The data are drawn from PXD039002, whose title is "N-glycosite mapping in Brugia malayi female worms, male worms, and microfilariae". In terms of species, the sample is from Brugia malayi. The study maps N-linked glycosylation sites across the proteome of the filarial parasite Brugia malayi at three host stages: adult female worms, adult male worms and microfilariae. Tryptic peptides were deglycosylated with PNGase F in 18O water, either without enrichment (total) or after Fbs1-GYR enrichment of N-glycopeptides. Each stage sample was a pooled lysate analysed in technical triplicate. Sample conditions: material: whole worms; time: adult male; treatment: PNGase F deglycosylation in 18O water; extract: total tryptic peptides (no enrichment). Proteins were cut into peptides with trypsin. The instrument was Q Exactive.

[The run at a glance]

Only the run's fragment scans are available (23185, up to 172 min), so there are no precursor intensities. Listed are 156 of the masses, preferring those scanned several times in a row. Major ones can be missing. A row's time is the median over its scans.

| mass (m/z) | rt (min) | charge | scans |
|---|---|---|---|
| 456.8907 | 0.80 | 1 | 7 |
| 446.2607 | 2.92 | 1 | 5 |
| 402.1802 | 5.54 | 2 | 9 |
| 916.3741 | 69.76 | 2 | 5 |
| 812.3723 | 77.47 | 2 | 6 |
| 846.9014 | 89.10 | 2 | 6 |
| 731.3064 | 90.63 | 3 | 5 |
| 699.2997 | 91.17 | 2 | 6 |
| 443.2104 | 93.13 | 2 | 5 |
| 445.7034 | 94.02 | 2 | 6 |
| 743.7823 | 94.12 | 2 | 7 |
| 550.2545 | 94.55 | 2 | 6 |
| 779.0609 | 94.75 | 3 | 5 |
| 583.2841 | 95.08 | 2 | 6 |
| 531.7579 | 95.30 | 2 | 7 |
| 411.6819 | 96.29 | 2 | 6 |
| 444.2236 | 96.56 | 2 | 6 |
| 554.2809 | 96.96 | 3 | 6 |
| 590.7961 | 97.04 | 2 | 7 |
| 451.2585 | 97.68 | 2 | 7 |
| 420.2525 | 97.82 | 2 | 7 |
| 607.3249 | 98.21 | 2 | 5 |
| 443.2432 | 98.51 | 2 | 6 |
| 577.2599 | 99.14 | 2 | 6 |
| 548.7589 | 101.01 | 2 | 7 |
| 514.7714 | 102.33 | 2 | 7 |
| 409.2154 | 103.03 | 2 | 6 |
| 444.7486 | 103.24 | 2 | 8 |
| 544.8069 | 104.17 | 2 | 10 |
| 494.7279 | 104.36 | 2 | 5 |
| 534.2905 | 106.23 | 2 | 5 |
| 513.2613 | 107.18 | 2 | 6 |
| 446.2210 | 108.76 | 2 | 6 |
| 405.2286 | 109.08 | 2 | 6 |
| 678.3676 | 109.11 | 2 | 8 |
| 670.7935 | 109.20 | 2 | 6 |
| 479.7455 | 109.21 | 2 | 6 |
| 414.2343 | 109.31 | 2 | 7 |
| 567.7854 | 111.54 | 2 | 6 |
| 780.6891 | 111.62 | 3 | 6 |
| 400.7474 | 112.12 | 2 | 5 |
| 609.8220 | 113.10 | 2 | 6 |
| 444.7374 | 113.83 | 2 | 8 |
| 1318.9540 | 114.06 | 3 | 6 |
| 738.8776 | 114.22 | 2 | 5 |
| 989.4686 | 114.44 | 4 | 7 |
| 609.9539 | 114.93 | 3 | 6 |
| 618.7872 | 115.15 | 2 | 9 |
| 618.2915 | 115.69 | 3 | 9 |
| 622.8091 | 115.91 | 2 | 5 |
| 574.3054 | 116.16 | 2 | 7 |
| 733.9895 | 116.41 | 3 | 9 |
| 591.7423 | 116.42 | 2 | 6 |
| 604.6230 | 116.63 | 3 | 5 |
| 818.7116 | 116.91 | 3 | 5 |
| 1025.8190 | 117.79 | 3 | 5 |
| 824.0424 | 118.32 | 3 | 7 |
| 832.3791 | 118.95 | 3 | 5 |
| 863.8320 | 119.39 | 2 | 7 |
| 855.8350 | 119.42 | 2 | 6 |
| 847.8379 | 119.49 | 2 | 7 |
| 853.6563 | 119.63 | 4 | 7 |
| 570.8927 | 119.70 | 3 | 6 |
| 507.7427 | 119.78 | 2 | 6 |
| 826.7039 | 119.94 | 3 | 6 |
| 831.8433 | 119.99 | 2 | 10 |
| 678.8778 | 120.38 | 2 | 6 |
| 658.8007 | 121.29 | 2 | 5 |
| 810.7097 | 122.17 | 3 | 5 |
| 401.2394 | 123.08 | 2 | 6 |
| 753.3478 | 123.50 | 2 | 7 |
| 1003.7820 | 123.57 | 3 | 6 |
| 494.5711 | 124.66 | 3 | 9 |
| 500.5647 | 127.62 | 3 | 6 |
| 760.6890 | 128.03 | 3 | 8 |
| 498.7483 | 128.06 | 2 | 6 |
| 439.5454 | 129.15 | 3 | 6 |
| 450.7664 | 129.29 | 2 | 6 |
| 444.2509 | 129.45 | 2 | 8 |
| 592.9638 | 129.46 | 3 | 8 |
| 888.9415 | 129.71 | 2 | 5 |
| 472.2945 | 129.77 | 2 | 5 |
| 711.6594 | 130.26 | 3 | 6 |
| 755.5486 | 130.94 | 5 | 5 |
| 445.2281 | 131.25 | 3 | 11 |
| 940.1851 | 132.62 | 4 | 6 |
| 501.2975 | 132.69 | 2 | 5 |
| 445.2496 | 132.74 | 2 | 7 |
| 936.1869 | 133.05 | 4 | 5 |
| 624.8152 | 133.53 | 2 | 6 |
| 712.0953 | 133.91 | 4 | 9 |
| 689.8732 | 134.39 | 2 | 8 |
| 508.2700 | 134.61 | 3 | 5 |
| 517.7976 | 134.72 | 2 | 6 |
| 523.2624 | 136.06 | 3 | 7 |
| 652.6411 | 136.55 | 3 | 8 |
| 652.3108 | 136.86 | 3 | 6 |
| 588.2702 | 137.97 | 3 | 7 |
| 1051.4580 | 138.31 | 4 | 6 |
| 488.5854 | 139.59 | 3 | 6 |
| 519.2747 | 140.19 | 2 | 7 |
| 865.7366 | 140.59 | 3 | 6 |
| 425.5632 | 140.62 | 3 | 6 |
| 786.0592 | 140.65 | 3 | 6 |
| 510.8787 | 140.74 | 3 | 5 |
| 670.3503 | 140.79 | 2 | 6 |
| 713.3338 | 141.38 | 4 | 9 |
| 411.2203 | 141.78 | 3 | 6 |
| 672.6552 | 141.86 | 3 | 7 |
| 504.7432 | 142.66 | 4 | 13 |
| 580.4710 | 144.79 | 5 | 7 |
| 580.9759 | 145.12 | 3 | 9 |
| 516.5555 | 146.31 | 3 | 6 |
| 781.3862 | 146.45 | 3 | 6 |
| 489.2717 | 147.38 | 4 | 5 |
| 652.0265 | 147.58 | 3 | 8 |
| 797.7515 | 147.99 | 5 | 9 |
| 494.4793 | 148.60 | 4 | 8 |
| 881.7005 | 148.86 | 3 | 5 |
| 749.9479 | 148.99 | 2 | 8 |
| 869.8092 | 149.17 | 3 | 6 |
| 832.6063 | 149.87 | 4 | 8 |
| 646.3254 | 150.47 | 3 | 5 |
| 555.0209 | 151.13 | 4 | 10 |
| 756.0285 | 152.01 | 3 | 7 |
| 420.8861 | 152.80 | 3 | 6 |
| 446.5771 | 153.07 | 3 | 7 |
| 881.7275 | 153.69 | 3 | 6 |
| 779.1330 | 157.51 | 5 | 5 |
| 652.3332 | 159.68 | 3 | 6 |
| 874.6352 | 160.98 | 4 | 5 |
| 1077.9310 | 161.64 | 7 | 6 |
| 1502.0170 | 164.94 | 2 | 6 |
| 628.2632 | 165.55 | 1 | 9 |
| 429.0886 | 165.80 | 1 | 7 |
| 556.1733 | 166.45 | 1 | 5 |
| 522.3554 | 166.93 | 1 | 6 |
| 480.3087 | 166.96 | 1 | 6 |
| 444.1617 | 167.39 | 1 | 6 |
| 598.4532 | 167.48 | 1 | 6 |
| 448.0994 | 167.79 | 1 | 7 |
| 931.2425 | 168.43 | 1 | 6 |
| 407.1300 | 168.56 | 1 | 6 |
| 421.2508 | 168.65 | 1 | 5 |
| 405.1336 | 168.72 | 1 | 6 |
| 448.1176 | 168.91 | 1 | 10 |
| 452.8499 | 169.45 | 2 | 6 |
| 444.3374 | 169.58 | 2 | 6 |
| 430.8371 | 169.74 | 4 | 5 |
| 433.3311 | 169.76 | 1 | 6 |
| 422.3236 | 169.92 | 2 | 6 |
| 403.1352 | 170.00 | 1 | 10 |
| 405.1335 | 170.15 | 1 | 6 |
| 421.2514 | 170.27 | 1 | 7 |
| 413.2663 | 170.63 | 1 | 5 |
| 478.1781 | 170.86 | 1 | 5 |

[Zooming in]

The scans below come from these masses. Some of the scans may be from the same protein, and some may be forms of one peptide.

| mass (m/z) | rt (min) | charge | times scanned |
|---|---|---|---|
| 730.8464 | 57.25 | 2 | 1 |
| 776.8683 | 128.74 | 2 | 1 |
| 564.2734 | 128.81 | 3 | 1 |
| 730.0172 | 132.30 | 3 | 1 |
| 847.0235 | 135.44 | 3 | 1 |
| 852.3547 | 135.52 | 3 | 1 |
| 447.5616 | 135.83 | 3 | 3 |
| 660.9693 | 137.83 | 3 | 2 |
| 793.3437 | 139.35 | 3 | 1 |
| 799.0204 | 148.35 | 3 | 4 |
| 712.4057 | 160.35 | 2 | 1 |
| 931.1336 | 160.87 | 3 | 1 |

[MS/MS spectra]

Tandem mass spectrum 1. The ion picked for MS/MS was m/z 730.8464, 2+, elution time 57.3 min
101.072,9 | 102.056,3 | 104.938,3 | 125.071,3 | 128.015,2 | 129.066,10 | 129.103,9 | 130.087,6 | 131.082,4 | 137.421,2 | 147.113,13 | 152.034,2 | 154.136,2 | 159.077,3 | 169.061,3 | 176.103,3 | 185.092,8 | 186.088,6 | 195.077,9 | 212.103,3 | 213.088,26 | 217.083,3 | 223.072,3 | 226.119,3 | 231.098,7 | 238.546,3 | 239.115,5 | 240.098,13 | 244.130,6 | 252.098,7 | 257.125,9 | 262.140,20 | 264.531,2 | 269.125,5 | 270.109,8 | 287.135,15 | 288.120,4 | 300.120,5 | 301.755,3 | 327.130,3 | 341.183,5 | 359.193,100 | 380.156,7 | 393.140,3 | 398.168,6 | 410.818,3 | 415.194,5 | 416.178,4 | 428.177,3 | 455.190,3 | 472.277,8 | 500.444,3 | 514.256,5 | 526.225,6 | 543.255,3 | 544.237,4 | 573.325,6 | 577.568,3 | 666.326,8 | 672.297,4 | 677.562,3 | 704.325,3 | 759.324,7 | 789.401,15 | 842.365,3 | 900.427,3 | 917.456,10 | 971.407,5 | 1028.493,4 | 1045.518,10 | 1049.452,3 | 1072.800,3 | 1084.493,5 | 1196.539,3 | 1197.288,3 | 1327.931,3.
Peak annotations:
147.11  y1
262.14  y2
359.19  y3
472.28  y4
573.33  y5
789.40  y7
917.46  y8
1045.52  y9
666.33  y12++
231.10  b2
288.12  b3
416.18  b4
544.24  b5
672.30  b6
759.32  b7
129.10  y1-H2O
130.09  y1-NH3
244.13  y2-H2O
341.18  y3-H2O
900.43  y8-NH3
1028.49  y9-NH3
514.26  y9-H2O++
213.09  b2-H2O
270.11  b3-H2O
398.17  b4-H2O
526.23  b5-H2O
971.41  b9-H2O
1084.49  b10-H2O
102.06  a1
131.08  internal TG-CO
159.08  internal TG
186.09  internal GQ
217.08  internal SE
257.13  internal QQ
269.13  internal TGQ-H2O
287.14  internal TGQ
415.19  internal TGQQ
101.07  Q immonium
What it could be:
* (ac)-STGQQQSETLPDK (firm, 99%)

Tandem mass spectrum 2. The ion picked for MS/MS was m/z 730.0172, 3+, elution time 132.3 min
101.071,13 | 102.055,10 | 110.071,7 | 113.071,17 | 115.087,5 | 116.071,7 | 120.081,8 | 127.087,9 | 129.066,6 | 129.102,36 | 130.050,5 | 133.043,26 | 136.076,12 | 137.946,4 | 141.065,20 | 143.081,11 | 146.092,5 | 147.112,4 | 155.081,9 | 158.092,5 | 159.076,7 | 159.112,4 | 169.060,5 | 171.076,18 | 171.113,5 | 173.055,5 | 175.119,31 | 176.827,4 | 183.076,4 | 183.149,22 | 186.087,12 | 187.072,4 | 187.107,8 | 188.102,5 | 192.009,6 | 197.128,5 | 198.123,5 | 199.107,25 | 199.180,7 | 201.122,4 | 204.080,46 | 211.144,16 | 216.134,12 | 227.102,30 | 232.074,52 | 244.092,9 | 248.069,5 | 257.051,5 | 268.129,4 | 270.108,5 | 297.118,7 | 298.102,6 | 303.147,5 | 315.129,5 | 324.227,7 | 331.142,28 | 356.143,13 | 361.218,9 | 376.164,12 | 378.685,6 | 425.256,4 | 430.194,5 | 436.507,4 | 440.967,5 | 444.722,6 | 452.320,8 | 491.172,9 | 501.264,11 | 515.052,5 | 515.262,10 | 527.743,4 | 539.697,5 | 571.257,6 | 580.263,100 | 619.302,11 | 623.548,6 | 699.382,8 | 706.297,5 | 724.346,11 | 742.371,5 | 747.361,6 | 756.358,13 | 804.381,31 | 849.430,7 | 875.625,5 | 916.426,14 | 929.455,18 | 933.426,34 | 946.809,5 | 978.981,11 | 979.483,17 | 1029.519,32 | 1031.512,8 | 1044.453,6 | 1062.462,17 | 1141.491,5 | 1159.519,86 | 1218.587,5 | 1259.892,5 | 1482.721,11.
Peak annotations:
175.12  y1
361.22  y3
619.30  y5
747.36  y6
804.38  y7
933.43  y8
1062.46  y9
1159.52  y10
580.26  y10++
849.43  y15++
929.46  y16++
978.98  y17++
232.07  b2
331.14  b3
491.17  b4
706.30  b6
916.43  b8
1029.52  b9
515.26  b9++
158.09  y1-NH3
1044.45  y9-H2O
571.26  y10-H2O++
133.04  a1
204.08  a2
303.15  a3
724.35  precursor-NH3+++
159.08  internal EG-CO
159.11  internal SV-CO
169.06  internal EG-H2O
171.11  internal AV
183.15  internal PI-CO
186.09  internal GQ
187.07  internal EG
187.11  internal SV
198.12  internal SK-H2O
199.11  internal PE-CO
211.14  internal PI
216.13  internal SK
227.10  internal PE
248.07  internal C(cam)S
297.12  internal EGQ-H2O
315.13  internal EGQ
324.23  internal PII
356.14  internal PEE
376.16  internal C(cam)SK
452.32  internal KPII
101.07  Q immonium
102.06  E immonium
979.48  y17++ isotope
What it could be:
* C(cam)AVC(cam)SKPIIPEEGQEESVR (firm, 99%)

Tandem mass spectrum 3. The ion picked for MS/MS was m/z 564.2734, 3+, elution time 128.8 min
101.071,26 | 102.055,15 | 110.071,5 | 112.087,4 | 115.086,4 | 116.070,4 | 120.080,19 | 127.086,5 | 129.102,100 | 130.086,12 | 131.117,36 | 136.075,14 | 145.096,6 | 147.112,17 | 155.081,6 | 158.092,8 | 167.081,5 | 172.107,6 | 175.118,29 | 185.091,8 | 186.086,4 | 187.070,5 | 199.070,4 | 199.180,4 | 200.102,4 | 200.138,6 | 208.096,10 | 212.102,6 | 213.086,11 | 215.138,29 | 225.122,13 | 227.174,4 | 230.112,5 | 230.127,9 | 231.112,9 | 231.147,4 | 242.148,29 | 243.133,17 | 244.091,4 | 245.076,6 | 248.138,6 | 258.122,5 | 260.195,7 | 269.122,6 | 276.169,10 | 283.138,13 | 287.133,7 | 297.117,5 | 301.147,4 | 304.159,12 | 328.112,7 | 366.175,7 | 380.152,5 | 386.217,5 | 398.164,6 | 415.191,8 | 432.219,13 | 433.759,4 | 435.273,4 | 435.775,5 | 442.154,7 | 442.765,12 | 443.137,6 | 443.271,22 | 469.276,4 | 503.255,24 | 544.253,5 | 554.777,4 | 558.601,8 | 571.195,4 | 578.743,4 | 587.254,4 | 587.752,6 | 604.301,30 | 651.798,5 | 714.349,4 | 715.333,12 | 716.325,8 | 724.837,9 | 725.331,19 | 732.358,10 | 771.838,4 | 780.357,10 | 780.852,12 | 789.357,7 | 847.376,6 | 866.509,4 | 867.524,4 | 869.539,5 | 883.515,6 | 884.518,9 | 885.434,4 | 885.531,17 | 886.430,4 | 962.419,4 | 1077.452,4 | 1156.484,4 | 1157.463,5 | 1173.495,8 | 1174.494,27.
Peak annotations:
175.12  y1
304.16  y2
432.22  y3
503.26  y4
604.30  y5
732.36  y6
847.38  y7
962.42  y8
1077.45  y9
1174.49  y10
587.75  y10++
651.80  y11++
725.33  y12++
789.36  y13++
242.15  b2
544.25  b9++
158.09  y1-NH3
287.13  y2-NH3
415.19  y3-NH3
714.35  y6-H2O
715.33  y6-NH3
1156.48  y10-H2O
1157.46  y10-NH3
578.74  y10-H2O++
716.33  y12-H2O++
780.36  y13-H2O++
780.85  y13-NH3++
225.12  b2-NH3
558.60  precursor-NH3+++
283.14  internal QTA-H2O
301.15  internal QTA
328.11  internal PDD
443.14  internal PDDD
571.20  internal PDDDQ
101.07  Q immonium
102.06  E immonium
112.09  R-NH3 immonium
120.08  F immonium
What it could be:
* IQFKPDDDQTAQER (firm, 99%)

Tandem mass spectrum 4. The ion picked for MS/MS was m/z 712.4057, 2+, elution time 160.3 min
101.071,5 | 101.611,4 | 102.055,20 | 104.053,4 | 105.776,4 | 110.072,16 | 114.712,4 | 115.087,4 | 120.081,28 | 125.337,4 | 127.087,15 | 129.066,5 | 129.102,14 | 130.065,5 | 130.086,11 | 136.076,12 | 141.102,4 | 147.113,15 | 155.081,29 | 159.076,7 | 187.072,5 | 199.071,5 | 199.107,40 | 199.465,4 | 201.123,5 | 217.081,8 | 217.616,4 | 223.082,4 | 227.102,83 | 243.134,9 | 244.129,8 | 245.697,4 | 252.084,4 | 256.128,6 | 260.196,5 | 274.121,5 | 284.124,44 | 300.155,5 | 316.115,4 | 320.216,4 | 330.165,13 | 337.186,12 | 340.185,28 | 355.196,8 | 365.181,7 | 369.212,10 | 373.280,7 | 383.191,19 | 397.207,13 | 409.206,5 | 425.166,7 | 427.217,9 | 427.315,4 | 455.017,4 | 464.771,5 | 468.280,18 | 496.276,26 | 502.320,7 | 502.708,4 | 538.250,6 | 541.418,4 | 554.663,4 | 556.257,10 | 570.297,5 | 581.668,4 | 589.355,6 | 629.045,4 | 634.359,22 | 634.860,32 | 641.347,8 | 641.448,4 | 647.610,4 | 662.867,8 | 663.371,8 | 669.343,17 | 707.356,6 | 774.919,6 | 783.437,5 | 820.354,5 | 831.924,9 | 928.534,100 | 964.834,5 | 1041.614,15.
Peak annotations:
147.11  y1
260.20  y2
373.28  y3
502.32  y4
589.36  y5
928.53  y8
464.77  y8++
1041.61  y9
634.36  y11++
662.87  y12++
383.19  b4
496.28  b5
130.09  y1-NH3
365.18  b4-H2O
129.10  a2
355.20  a4
468.28  a5
284.12  internal GPE
330.17  internal ELS
340.19  internal PEI
397.21  internal GPEI
427.22  internal PELS
556.26  internal PELSE
669.34  internal PELSEL
102.06  E immonium
634.86  y11++ isotope
663.37  y12++ isotope
What it could be:
* VGPEIPELSELLK (firm, 99%)

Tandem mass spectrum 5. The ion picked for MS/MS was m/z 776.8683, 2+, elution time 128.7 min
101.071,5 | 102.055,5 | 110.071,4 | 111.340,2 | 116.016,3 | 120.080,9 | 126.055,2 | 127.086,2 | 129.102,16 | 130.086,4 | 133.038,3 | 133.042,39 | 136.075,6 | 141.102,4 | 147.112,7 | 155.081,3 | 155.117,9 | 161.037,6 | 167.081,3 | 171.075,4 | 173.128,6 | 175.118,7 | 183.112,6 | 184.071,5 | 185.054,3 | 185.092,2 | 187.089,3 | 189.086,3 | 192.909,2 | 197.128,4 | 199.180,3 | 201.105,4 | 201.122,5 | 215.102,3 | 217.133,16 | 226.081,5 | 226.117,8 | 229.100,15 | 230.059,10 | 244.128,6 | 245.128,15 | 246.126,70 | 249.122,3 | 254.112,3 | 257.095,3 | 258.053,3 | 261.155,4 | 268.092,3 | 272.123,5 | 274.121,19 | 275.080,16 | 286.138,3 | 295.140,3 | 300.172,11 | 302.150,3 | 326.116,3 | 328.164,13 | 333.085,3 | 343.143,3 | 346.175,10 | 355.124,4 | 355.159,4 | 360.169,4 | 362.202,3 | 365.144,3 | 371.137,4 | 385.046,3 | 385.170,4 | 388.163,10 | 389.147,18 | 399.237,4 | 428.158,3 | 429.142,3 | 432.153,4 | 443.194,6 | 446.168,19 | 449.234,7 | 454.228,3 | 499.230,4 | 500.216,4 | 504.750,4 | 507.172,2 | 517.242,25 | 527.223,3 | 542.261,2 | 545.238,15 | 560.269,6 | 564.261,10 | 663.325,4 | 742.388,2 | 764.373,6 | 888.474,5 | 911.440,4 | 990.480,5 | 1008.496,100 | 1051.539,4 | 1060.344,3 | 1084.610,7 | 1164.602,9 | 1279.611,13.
Peak annotations:
147.11  y1
261.16  y2
362.20  y3
449.23  y4
564.26  y5
663.33  y6
764.37  y7
911.44  y8
1008.50  y9
504.75  y9++
1279.61  y12
274.12  b2
389.15  b3
446.17  b4
545.24  b5
129.10  y1-H2O
130.09  y1-NH3
244.13  y2-NH3
990.48  y9-H2O
371.14  b3-H2O
428.16  b4-H2O
527.22  b5-H2O
133.04  a1
246.13  a2
517.24  a5
171.08  internal ST-H2O
173.13  internal TV-CO
183.11  internal TV-H2O
189.09  internal ST
197.13  internal VP
201.12  internal TV
215.10  internal VD
217.13  internal PF-CO
245.13  internal PF
249.12  internal FT
272.12  internal DGV
286.14  internal LDG
328.16  internal PFT-H2O
346.18  internal PFT
560.27  internal PFTVD
120.08  F immonium
What it could be:
* C(cam)LDGVPFTVDSTNK (firm, 99%)

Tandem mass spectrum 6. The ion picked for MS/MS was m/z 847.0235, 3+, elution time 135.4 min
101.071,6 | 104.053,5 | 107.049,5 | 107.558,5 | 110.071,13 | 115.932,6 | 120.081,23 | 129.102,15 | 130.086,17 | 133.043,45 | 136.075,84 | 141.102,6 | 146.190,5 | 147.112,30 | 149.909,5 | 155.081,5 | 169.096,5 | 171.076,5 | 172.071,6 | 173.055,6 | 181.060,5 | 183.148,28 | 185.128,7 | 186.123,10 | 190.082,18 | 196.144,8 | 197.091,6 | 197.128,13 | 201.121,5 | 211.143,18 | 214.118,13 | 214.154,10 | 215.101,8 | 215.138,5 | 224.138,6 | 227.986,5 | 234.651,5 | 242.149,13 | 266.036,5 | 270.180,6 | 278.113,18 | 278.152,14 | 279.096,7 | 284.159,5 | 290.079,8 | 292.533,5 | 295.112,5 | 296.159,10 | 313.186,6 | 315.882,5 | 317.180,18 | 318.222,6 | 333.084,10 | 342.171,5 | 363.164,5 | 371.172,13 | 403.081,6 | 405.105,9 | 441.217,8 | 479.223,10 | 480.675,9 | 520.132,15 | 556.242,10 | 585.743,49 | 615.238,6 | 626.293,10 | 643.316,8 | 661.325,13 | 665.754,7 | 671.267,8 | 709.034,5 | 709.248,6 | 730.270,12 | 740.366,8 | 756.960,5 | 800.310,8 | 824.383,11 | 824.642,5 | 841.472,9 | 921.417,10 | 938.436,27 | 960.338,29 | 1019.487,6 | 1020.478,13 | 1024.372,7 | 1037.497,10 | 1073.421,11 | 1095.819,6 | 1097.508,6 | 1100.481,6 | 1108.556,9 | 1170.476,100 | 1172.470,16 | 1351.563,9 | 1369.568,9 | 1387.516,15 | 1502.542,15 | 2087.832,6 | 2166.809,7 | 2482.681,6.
Peak annotations:
147.11  y1
278.15  y2
441.22  y3
556.24  y4
671.27  y5
800.31  y6
960.34  y7
480.68  y7++
1073.42  y8
1170.48  y9
585.74  y9++
665.75  y10++
1387.52  y11
1502.54  y12
242.15  b2
313.19  b3
661.33  b7
824.38  b8
938.44  b9
1037.50  b10
1369.57  b13
129.10  y1-H2O
130.09  y1-NH3
224.14  b2-H2O
296.16  b3-NH3
643.32  b7-H2O
921.42  b9-NH3
1019.49  b10-H2O
1020.48  b10-NH3
1351.56  b13-H2O
101.07  a1
214.15  a2
173.06  internal DG
183.15  internal PL-CO
185.13  internal LA
186.12  internal NV-CO
211.14  internal PL
214.12  internal NV
215.10  internal VD
278.11  internal YN
279.10  internal DY
290.08  internal C(cam)E
295.11  internal YM
333.08  internal DGC(cam)
371.17  internal C(cam)PL
405.11  internal C(cam)ED
520.13  internal C(cam)EDD
615.24  internal PLC(cam)ED
730.27  internal PLC(cam)EDD
104.05  M immonium
120.08  F immonium
133.04  C(cam) immonium
136.08  Y immonium
What it could be:
* QLAGGSFYNVDGC(cam)PLC(cam)EDDYMK (firm, 99%)

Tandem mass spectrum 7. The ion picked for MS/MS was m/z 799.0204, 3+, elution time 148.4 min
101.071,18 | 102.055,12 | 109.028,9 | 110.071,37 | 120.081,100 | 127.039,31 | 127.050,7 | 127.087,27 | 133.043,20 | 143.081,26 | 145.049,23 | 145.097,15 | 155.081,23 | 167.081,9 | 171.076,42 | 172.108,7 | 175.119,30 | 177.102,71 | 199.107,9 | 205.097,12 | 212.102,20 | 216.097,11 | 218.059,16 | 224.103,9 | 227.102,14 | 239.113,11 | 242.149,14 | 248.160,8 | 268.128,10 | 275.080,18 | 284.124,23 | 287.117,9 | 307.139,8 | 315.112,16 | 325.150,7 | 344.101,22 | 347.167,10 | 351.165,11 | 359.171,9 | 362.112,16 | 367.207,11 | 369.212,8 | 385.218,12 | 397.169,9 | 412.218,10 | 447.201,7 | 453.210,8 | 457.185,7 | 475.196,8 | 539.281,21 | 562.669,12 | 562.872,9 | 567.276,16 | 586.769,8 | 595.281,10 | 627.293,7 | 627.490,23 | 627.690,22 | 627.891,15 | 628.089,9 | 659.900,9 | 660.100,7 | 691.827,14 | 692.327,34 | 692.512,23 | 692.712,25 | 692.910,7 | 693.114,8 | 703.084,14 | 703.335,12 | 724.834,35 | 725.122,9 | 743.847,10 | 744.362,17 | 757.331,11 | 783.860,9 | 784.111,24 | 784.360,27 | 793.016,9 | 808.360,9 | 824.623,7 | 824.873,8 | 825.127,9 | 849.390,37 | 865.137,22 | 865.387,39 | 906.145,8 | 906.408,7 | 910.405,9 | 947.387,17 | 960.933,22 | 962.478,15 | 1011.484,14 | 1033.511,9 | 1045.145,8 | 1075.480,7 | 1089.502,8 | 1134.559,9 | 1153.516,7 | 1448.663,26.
Peak annotations:
248.16  y2
385.22  y3
849.39  y7
962.48  y8
1033.51  y9
1134.56  y10
1448.66  y13
724.83  y13++
910.41  y16++
960.93  y17++
1089.50  y20++
218.06  b2
275.08  b3
362.11  b4
475.20  b5
947.39  b9
367.21  y3-H2O
344.10  b4-H2O
457.19  b5-H2O
133.04  a1
447.20  a5
793.02  precursor-H2O+++
242.15  internal AIG
315.11  internal PGC(cam)
101.07  Q immonium
102.06  E immonium
110.07  H immonium
120.08  F immonium
What it could be:
* C(cam)GGSITNEQPGC(cam)TAIGEMFHTK (firm, 99%)

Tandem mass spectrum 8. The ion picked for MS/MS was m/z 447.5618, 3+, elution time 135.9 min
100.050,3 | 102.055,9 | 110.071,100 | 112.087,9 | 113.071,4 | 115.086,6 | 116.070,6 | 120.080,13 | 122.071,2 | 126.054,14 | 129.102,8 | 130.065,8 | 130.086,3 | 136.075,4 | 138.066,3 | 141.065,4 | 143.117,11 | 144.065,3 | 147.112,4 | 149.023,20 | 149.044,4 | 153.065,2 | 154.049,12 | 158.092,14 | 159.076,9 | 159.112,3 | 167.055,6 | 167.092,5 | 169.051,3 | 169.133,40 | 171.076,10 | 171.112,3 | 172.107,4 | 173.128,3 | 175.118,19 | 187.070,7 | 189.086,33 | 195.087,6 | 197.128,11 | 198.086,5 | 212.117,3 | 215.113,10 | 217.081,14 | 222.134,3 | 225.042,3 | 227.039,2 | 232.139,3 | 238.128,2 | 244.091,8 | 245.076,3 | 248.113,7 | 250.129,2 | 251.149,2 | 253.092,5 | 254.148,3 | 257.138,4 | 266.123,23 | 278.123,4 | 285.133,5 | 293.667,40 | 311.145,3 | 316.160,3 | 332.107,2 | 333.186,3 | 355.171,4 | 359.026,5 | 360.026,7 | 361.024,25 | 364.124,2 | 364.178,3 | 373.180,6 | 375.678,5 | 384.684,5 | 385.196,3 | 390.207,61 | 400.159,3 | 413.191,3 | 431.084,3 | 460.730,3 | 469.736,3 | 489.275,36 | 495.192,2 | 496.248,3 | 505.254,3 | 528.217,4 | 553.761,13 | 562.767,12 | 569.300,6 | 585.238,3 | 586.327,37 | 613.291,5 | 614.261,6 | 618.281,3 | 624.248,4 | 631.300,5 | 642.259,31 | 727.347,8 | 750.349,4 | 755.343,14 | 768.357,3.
Peak annotations:
175.12  y1
232.14  y2
333.19  y3
390.21  y4
489.28  y5
586.33  y6
293.67  y6++
266.12  b3
413.19  b4
528.22  b5
585.24  b6
642.26  b7
755.34  b8
158.09  y1-NH3
215.11  y2-NH3
316.16  y3-NH3
373.18  y4-NH3
569.30  y6-NH3
248.11  b3-H2O
624.25  b7-H2O
238.13  a3
385.20  a4
614.26  a7
727.35  a8
141.07  internal GT-H2O
143.12  internal GI-CO
159.08  internal GT
167.09  internal GH-CO
169.13  internal PV-CO
171.11  internal GI
195.09  internal GH
197.13  internal PV
254.15  internal PVG
257.14  internal HF-CO
285.13  internal HF
400.16  internal HFD
110.07  H immonium
112.09  R-NH3 immonium
120.08  F immonium
What it could be:
* AGHFDGGIPVGTGR (firm, 99%)

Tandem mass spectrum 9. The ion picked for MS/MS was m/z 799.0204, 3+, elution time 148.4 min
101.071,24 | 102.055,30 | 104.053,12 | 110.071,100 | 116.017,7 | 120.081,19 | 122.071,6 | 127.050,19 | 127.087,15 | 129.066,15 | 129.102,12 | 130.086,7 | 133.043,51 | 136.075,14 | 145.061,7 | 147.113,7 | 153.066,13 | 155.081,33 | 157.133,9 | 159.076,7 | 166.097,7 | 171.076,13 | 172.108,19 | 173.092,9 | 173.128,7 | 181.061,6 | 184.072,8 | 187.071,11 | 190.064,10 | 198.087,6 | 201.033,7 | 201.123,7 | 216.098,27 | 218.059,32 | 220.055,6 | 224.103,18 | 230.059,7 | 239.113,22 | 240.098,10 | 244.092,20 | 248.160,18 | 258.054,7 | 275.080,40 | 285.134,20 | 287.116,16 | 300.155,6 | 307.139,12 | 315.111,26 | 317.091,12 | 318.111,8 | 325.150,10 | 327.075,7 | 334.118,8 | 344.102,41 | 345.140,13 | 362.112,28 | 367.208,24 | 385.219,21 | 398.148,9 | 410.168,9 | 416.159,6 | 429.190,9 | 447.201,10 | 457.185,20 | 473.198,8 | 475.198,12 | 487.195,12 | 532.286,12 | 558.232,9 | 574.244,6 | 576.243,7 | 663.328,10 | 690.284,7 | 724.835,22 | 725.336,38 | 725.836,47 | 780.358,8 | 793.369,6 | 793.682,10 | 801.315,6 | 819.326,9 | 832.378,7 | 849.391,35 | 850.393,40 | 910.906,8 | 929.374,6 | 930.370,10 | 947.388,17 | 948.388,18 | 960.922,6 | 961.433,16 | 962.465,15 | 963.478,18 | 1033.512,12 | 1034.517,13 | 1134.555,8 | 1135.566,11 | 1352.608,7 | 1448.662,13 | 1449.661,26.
The same precursor as scan 7 and at about the same time. The peaks in common include that scan's y3, y7, y8, y9, y10, y13, y13++ and y17++.
Peak annotations:
147.11  y1
248.16  y2
385.22  y3
532.29  y4
663.33  y5
849.39  y7
962.47  y8
1033.51  y9
1134.56  y10
1448.66  y13
724.84  y13++
960.92  y17++
218.06  b2
275.08  b3
362.11  b4
475.20  b5
576.24  b6
690.28  b7
819.33  b8
947.39  b9
129.10  y1-H2O
130.09  y1-NH3
367.21  y3-H2O
780.36  y14-NH3++
344.10  b4-H2O
457.19  b5-H2O
558.23  b6-H2O
801.32  b8-H2O
929.37  b9-H2O
133.04  a1
190.06  a2
334.12  a4
447.20  a5
127.05  internal GS-H2O
127.09  internal PG-CO
145.06  internal GS
155.08  internal PG
159.08  internal GE-CO
173.09  internal TA
173.13  internal SI-CO
187.07  internal GE
198.09  internal TN-H2O
201.12  internal SI
216.10  internal TN
239.11  internal HT
244.09  internal NE
285.13  internal FH
300.16  internal IGE
315.11  internal PGC(cam)
318.11  internal GEM
345.14  internal TNE
416.16  internal PGC(cam)T
473.20  internal TNEQ
487.20  internal PGC(cam)TA
101.07  Q immonium
102.06  E immonium
104.05  M immonium
110.07  H immonium
120.08  F immonium
725.34  y13++ isotope
725.84  y13++ 2nd isotope
948.39  b9 isotope
1034.52  y9 isotope
What it could be:
* C(cam)GGSITNEQPGC(cam)TAIGEMFHTK (firm, 99%)

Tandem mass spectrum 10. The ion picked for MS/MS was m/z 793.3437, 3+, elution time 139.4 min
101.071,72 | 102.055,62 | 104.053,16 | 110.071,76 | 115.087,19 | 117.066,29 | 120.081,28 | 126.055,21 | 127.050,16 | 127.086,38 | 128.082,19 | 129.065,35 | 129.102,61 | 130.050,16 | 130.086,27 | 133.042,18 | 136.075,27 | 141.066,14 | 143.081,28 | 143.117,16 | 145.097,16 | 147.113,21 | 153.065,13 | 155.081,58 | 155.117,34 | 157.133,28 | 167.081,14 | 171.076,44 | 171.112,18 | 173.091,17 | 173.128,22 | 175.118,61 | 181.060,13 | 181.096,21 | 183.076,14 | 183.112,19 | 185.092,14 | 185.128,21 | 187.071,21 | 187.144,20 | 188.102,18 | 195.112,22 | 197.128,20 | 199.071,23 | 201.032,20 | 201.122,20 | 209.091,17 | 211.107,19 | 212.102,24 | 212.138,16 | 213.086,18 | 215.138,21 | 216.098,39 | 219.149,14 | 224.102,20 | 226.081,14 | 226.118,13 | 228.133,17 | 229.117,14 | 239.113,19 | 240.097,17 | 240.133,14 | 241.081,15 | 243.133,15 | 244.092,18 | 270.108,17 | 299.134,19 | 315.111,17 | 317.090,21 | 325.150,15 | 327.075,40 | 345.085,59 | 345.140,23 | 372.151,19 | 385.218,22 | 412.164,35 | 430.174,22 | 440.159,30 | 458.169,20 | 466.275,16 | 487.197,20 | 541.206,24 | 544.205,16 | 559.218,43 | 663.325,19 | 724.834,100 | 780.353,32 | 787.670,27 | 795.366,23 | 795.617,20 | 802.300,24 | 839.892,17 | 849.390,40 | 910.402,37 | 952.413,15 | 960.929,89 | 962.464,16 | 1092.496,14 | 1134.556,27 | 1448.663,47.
Relative to scan 7, the neutral mass is about 17.03 Da lighter. Shared peaks include scan 7's y3, y7, y8, y10, y13, y13++, y16++ and y17++. Shifted by that mass: that scan's b2 to 201.03, b4 to 345.09, b5 to 458.17.
Peak annotations:
147.11  y1
385.22  y3
663.33  y5
849.39  y7
962.46  y8
1134.56  y10
1448.66  y13
724.83  y13++
910.40  y16++
960.93  y17++
201.03  b2
345.09  b4
458.17  b5
559.22  b6
802.30  b8
129.10  y1-H2O
130.09  y1-NH3
780.35  y14-NH3++
952.41  y17-NH3++
327.08  b4-H2O
440.16  b5-H2O
541.21  b6-H2O
317.09  a4
430.17  a5
787.67  precursor-NH3+++
315.11  internal PGC(cam)
345.14  internal TNE
372.15  internal NEQ
487.20  internal PGC(cam)TA
101.07  Q immonium
102.06  E immonium
104.05  M immonium
110.07  H immonium
120.08  F immonium
133.04  C(cam) immonium
What it could be:
* C(pyrocam)GGSITNEQPGC(cam)TAIGEMFHTK (fair, 70%)
* other (speculative, 30%)

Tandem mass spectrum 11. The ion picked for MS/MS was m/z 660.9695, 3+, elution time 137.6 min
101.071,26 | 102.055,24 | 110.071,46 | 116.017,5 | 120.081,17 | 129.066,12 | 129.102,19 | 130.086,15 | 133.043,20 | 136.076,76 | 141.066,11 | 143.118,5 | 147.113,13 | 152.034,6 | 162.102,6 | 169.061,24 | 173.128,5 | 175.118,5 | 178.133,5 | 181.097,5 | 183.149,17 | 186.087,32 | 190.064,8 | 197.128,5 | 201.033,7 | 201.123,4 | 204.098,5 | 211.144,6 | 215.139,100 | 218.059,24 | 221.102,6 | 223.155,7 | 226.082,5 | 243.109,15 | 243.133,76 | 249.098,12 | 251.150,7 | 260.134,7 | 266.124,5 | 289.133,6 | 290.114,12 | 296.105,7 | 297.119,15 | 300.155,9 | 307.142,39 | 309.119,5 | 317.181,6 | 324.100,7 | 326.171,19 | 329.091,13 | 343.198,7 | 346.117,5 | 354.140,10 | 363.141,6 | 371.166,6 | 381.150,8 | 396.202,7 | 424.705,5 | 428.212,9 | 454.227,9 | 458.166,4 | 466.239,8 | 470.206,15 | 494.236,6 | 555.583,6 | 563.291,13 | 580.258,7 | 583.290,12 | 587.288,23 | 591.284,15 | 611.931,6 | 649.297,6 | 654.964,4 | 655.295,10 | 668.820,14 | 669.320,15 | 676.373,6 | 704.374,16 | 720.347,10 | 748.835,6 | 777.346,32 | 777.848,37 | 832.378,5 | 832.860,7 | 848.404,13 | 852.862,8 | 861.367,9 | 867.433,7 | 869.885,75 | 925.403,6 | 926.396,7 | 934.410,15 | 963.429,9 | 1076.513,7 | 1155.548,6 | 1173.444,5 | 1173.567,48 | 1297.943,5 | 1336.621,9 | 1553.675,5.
Peak annotations:
147.11  y1
307.14  y2
470.21  y3
583.29  y4
720.35  y5
848.40  y6
424.71  y6++
963.43  y7
1076.51  y8
1173.57  y9
587.29  y9++
1336.62  y10
668.82  y10++
748.84  y11++
1553.68  y12
777.35  y12++
869.89  y14++
580.26  y14+++
934.41  y15++
243.13  b2
300.16  b3
428.21  b4
129.10  y1-H2O
130.09  y1-NH3
289.13  y2-H2O
290.11  y2-NH3
1155.55  y9-H2O
832.86  y13-NH3++
861.37  y14-NH3++
925.40  y15-H2O++
215.14  a2
654.96  precursor-H2O+++
655.30  precursor-NH3+++
183.15  internal PL-CO
186.09  internal GQ
190.06  internal GC(cam)-CO
211.14  internal PL
218.06  internal GC(cam)
223.16  internal HL-CO
243.11  internal GQG
251.15  internal HL
266.12  internal QH
296.11  internal C(cam)Y-CO
324.10  internal C(cam)Y
326.17  internal PLD
346.12  internal QGC(cam)
381.15  internal DQH
454.23  internal PLDQ
494.24  internal LDQH
591.28  internal PLDQH
704.37  internal PLDQHL
101.07  Q immonium
102.06  E immonium
110.07  H immonium
133.04  C(cam) immonium
136.08  Y immonium
669.32  y10++ isotope
777.85  y12++ isotope
What it could be:
* IEGQGC(cam)YPLDQHLYC(cam)K (firm, 99%)

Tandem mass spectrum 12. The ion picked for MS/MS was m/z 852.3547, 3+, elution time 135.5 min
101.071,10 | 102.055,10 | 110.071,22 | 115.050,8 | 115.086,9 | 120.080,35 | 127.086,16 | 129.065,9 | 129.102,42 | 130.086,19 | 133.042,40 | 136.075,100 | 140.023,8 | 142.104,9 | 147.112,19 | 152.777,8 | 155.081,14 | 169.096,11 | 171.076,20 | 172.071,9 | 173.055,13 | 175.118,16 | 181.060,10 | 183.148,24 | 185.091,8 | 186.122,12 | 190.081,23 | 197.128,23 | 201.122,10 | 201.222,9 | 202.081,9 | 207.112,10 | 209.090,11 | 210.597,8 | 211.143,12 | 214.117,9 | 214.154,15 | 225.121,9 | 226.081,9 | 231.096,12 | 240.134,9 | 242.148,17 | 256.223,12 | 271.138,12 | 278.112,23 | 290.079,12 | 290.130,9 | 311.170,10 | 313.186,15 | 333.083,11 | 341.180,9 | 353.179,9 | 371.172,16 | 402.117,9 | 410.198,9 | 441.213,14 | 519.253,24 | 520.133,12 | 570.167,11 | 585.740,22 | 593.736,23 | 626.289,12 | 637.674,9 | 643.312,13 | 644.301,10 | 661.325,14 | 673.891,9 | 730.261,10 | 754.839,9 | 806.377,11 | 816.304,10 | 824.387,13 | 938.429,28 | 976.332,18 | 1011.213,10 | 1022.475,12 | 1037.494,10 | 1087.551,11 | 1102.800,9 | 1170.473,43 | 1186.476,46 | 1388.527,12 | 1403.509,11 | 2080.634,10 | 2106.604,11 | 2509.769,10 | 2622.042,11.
Relative to scan 6, this peptide measures about 15.99 Da heavier. Shared peaks include that scan's b2, b3, b7, b8, b9, b10 and y1. Moved by the same mass, divided by the ion's charge: scan 6's y6 to 816.30, y7 to 976.33, y9 to 1186.48, y9++ to 593.74, y11 to 1403.51.
Peak annotations:
147.11  y1
816.30  y6
976.33  y7
1186.48  y9
593.74  y9++
1403.51  y11
242.15  b2
313.19  b3
661.33  b7
824.39  b8
938.43  b9
1037.49  b10
129.10  y1-H2O
130.09  y1-NH3
225.12  b2-NH3
353.18  b4-NH3
410.20  b5-NH3
643.31  b7-H2O
644.30  b7-NH3
806.38  b8-H2O
101.07  a1
214.15  a2
202.08  internal GGS
333.08  internal DGC(cam)
371.17  internal C(cam)PL
520.13  internal C(cam)EDD
730.26  internal PLC(cam)EDD
102.06  E immonium
120.08  F immonium
133.04  C(cam) immonium
136.08  Y immonium
What it could be:
* QLAGGSFYNVDGC(cam)PLC(cam)EDDYM(ox)K (firm, 99%)

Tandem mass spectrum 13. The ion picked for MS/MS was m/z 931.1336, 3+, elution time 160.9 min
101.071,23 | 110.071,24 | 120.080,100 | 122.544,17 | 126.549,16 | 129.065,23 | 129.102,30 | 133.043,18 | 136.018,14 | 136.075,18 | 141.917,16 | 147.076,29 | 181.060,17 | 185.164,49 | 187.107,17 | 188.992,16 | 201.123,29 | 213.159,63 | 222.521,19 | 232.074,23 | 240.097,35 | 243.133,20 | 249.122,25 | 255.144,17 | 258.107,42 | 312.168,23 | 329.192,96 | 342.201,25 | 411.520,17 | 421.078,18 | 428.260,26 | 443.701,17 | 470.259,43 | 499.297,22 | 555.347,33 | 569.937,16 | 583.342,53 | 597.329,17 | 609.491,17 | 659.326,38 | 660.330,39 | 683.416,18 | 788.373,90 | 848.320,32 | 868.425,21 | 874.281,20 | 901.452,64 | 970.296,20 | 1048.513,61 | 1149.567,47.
Peak annotations:
329.19  y3
428.26  y4
499.30  y5
659.33  y6
788.37  y7
901.45  y8
1048.51  y9
1149.57  y10
213.16  b2
342.20  b3
470.26  b4
583.34  b5
255.14  y2-NH3
312.17  y3-NH3
185.16  a2
555.35  a5
187.11  internal VS
232.07  internal C(cam)A
240.10  internal EQ-H2O
243.13  internal IE
249.12  internal TF
258.11  internal EQ
101.07  Q immonium
120.08  F immonium
133.04  C(cam) immonium
What it could be:
* VIEQIVSSNDTDIDLTFIEC(cam)AVGPR (firm, 99%)

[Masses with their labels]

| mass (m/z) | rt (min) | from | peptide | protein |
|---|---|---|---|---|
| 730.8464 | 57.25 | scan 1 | (ac)-STGQQQSETLPDK | Bma-zyx-1 |
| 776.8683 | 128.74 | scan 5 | C(cam)LDGVPFTVDSTNK | Bma-zyx-1 |
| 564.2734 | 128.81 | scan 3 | IQFKPDDDQTAQER | K Homology domain-containing protein (A0A4E9F0T3) |
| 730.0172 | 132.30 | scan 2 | C(cam)AVC(cam)SKPIIPEEGQEESVR | Bma-zyx-1 |
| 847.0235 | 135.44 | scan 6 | QLAGGSFYNVDGC(cam)PLC(cam)EDDYMK | Bma-zyx-1 |
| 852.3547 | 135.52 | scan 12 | QLAGGSFYNVDGC(cam)PLC(cam)EDDYM(ox)K | Bma-zyx-1 |
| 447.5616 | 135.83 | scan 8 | AGHFDGGIPVGTGR | K Homology domain-containing protein (A0A4E9F0T3) |
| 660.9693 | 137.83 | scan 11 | IEGQGC(cam)YPLDQHLYC(cam)K | Bma-zyx-1 |
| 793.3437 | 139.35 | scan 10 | C(pyrocam)GGSITNEQPGC(cam)TAIGEMFHTK (uncertain) | Bma-zyx-1, if the peptide is right |
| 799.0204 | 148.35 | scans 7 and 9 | C(cam)GGSITNEQPGC(cam)TAIGEMFHTK | Bma-zyx-1 |
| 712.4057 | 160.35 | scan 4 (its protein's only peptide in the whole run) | VGPEIPELSELLK | Lipid-binding serum glycoprotein C-terminal domain-containing protein (A0A4E9FIZ3) (rests on one peptide) |
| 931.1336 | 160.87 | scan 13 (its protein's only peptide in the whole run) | VIEQIVSSNDTDIDLTFIEC(cam)AVGPR | Thioredoxin domain-containing protein 17 (A0A5S6PX52) (rests on one peptide) |

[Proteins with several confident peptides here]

- Scans 1, 2, 5, 6, 7, 9, 11 and 12: 6 peptides of BMA-ZYX-1 (Bma-zyx-1, A0A7I4KHH8). These scans cover residues 2-14, 18-39, 49-70, 107-120, 135-153 and 179-194 of its 208 residues. Scan 10 may belong here too.
- Scans 3 and 8: 2 peptides of K Homology domain-containing protein (Bm11304, A0A4E9F0T3). These scans cover residues 227-240 and 369-382 of its 694 residues.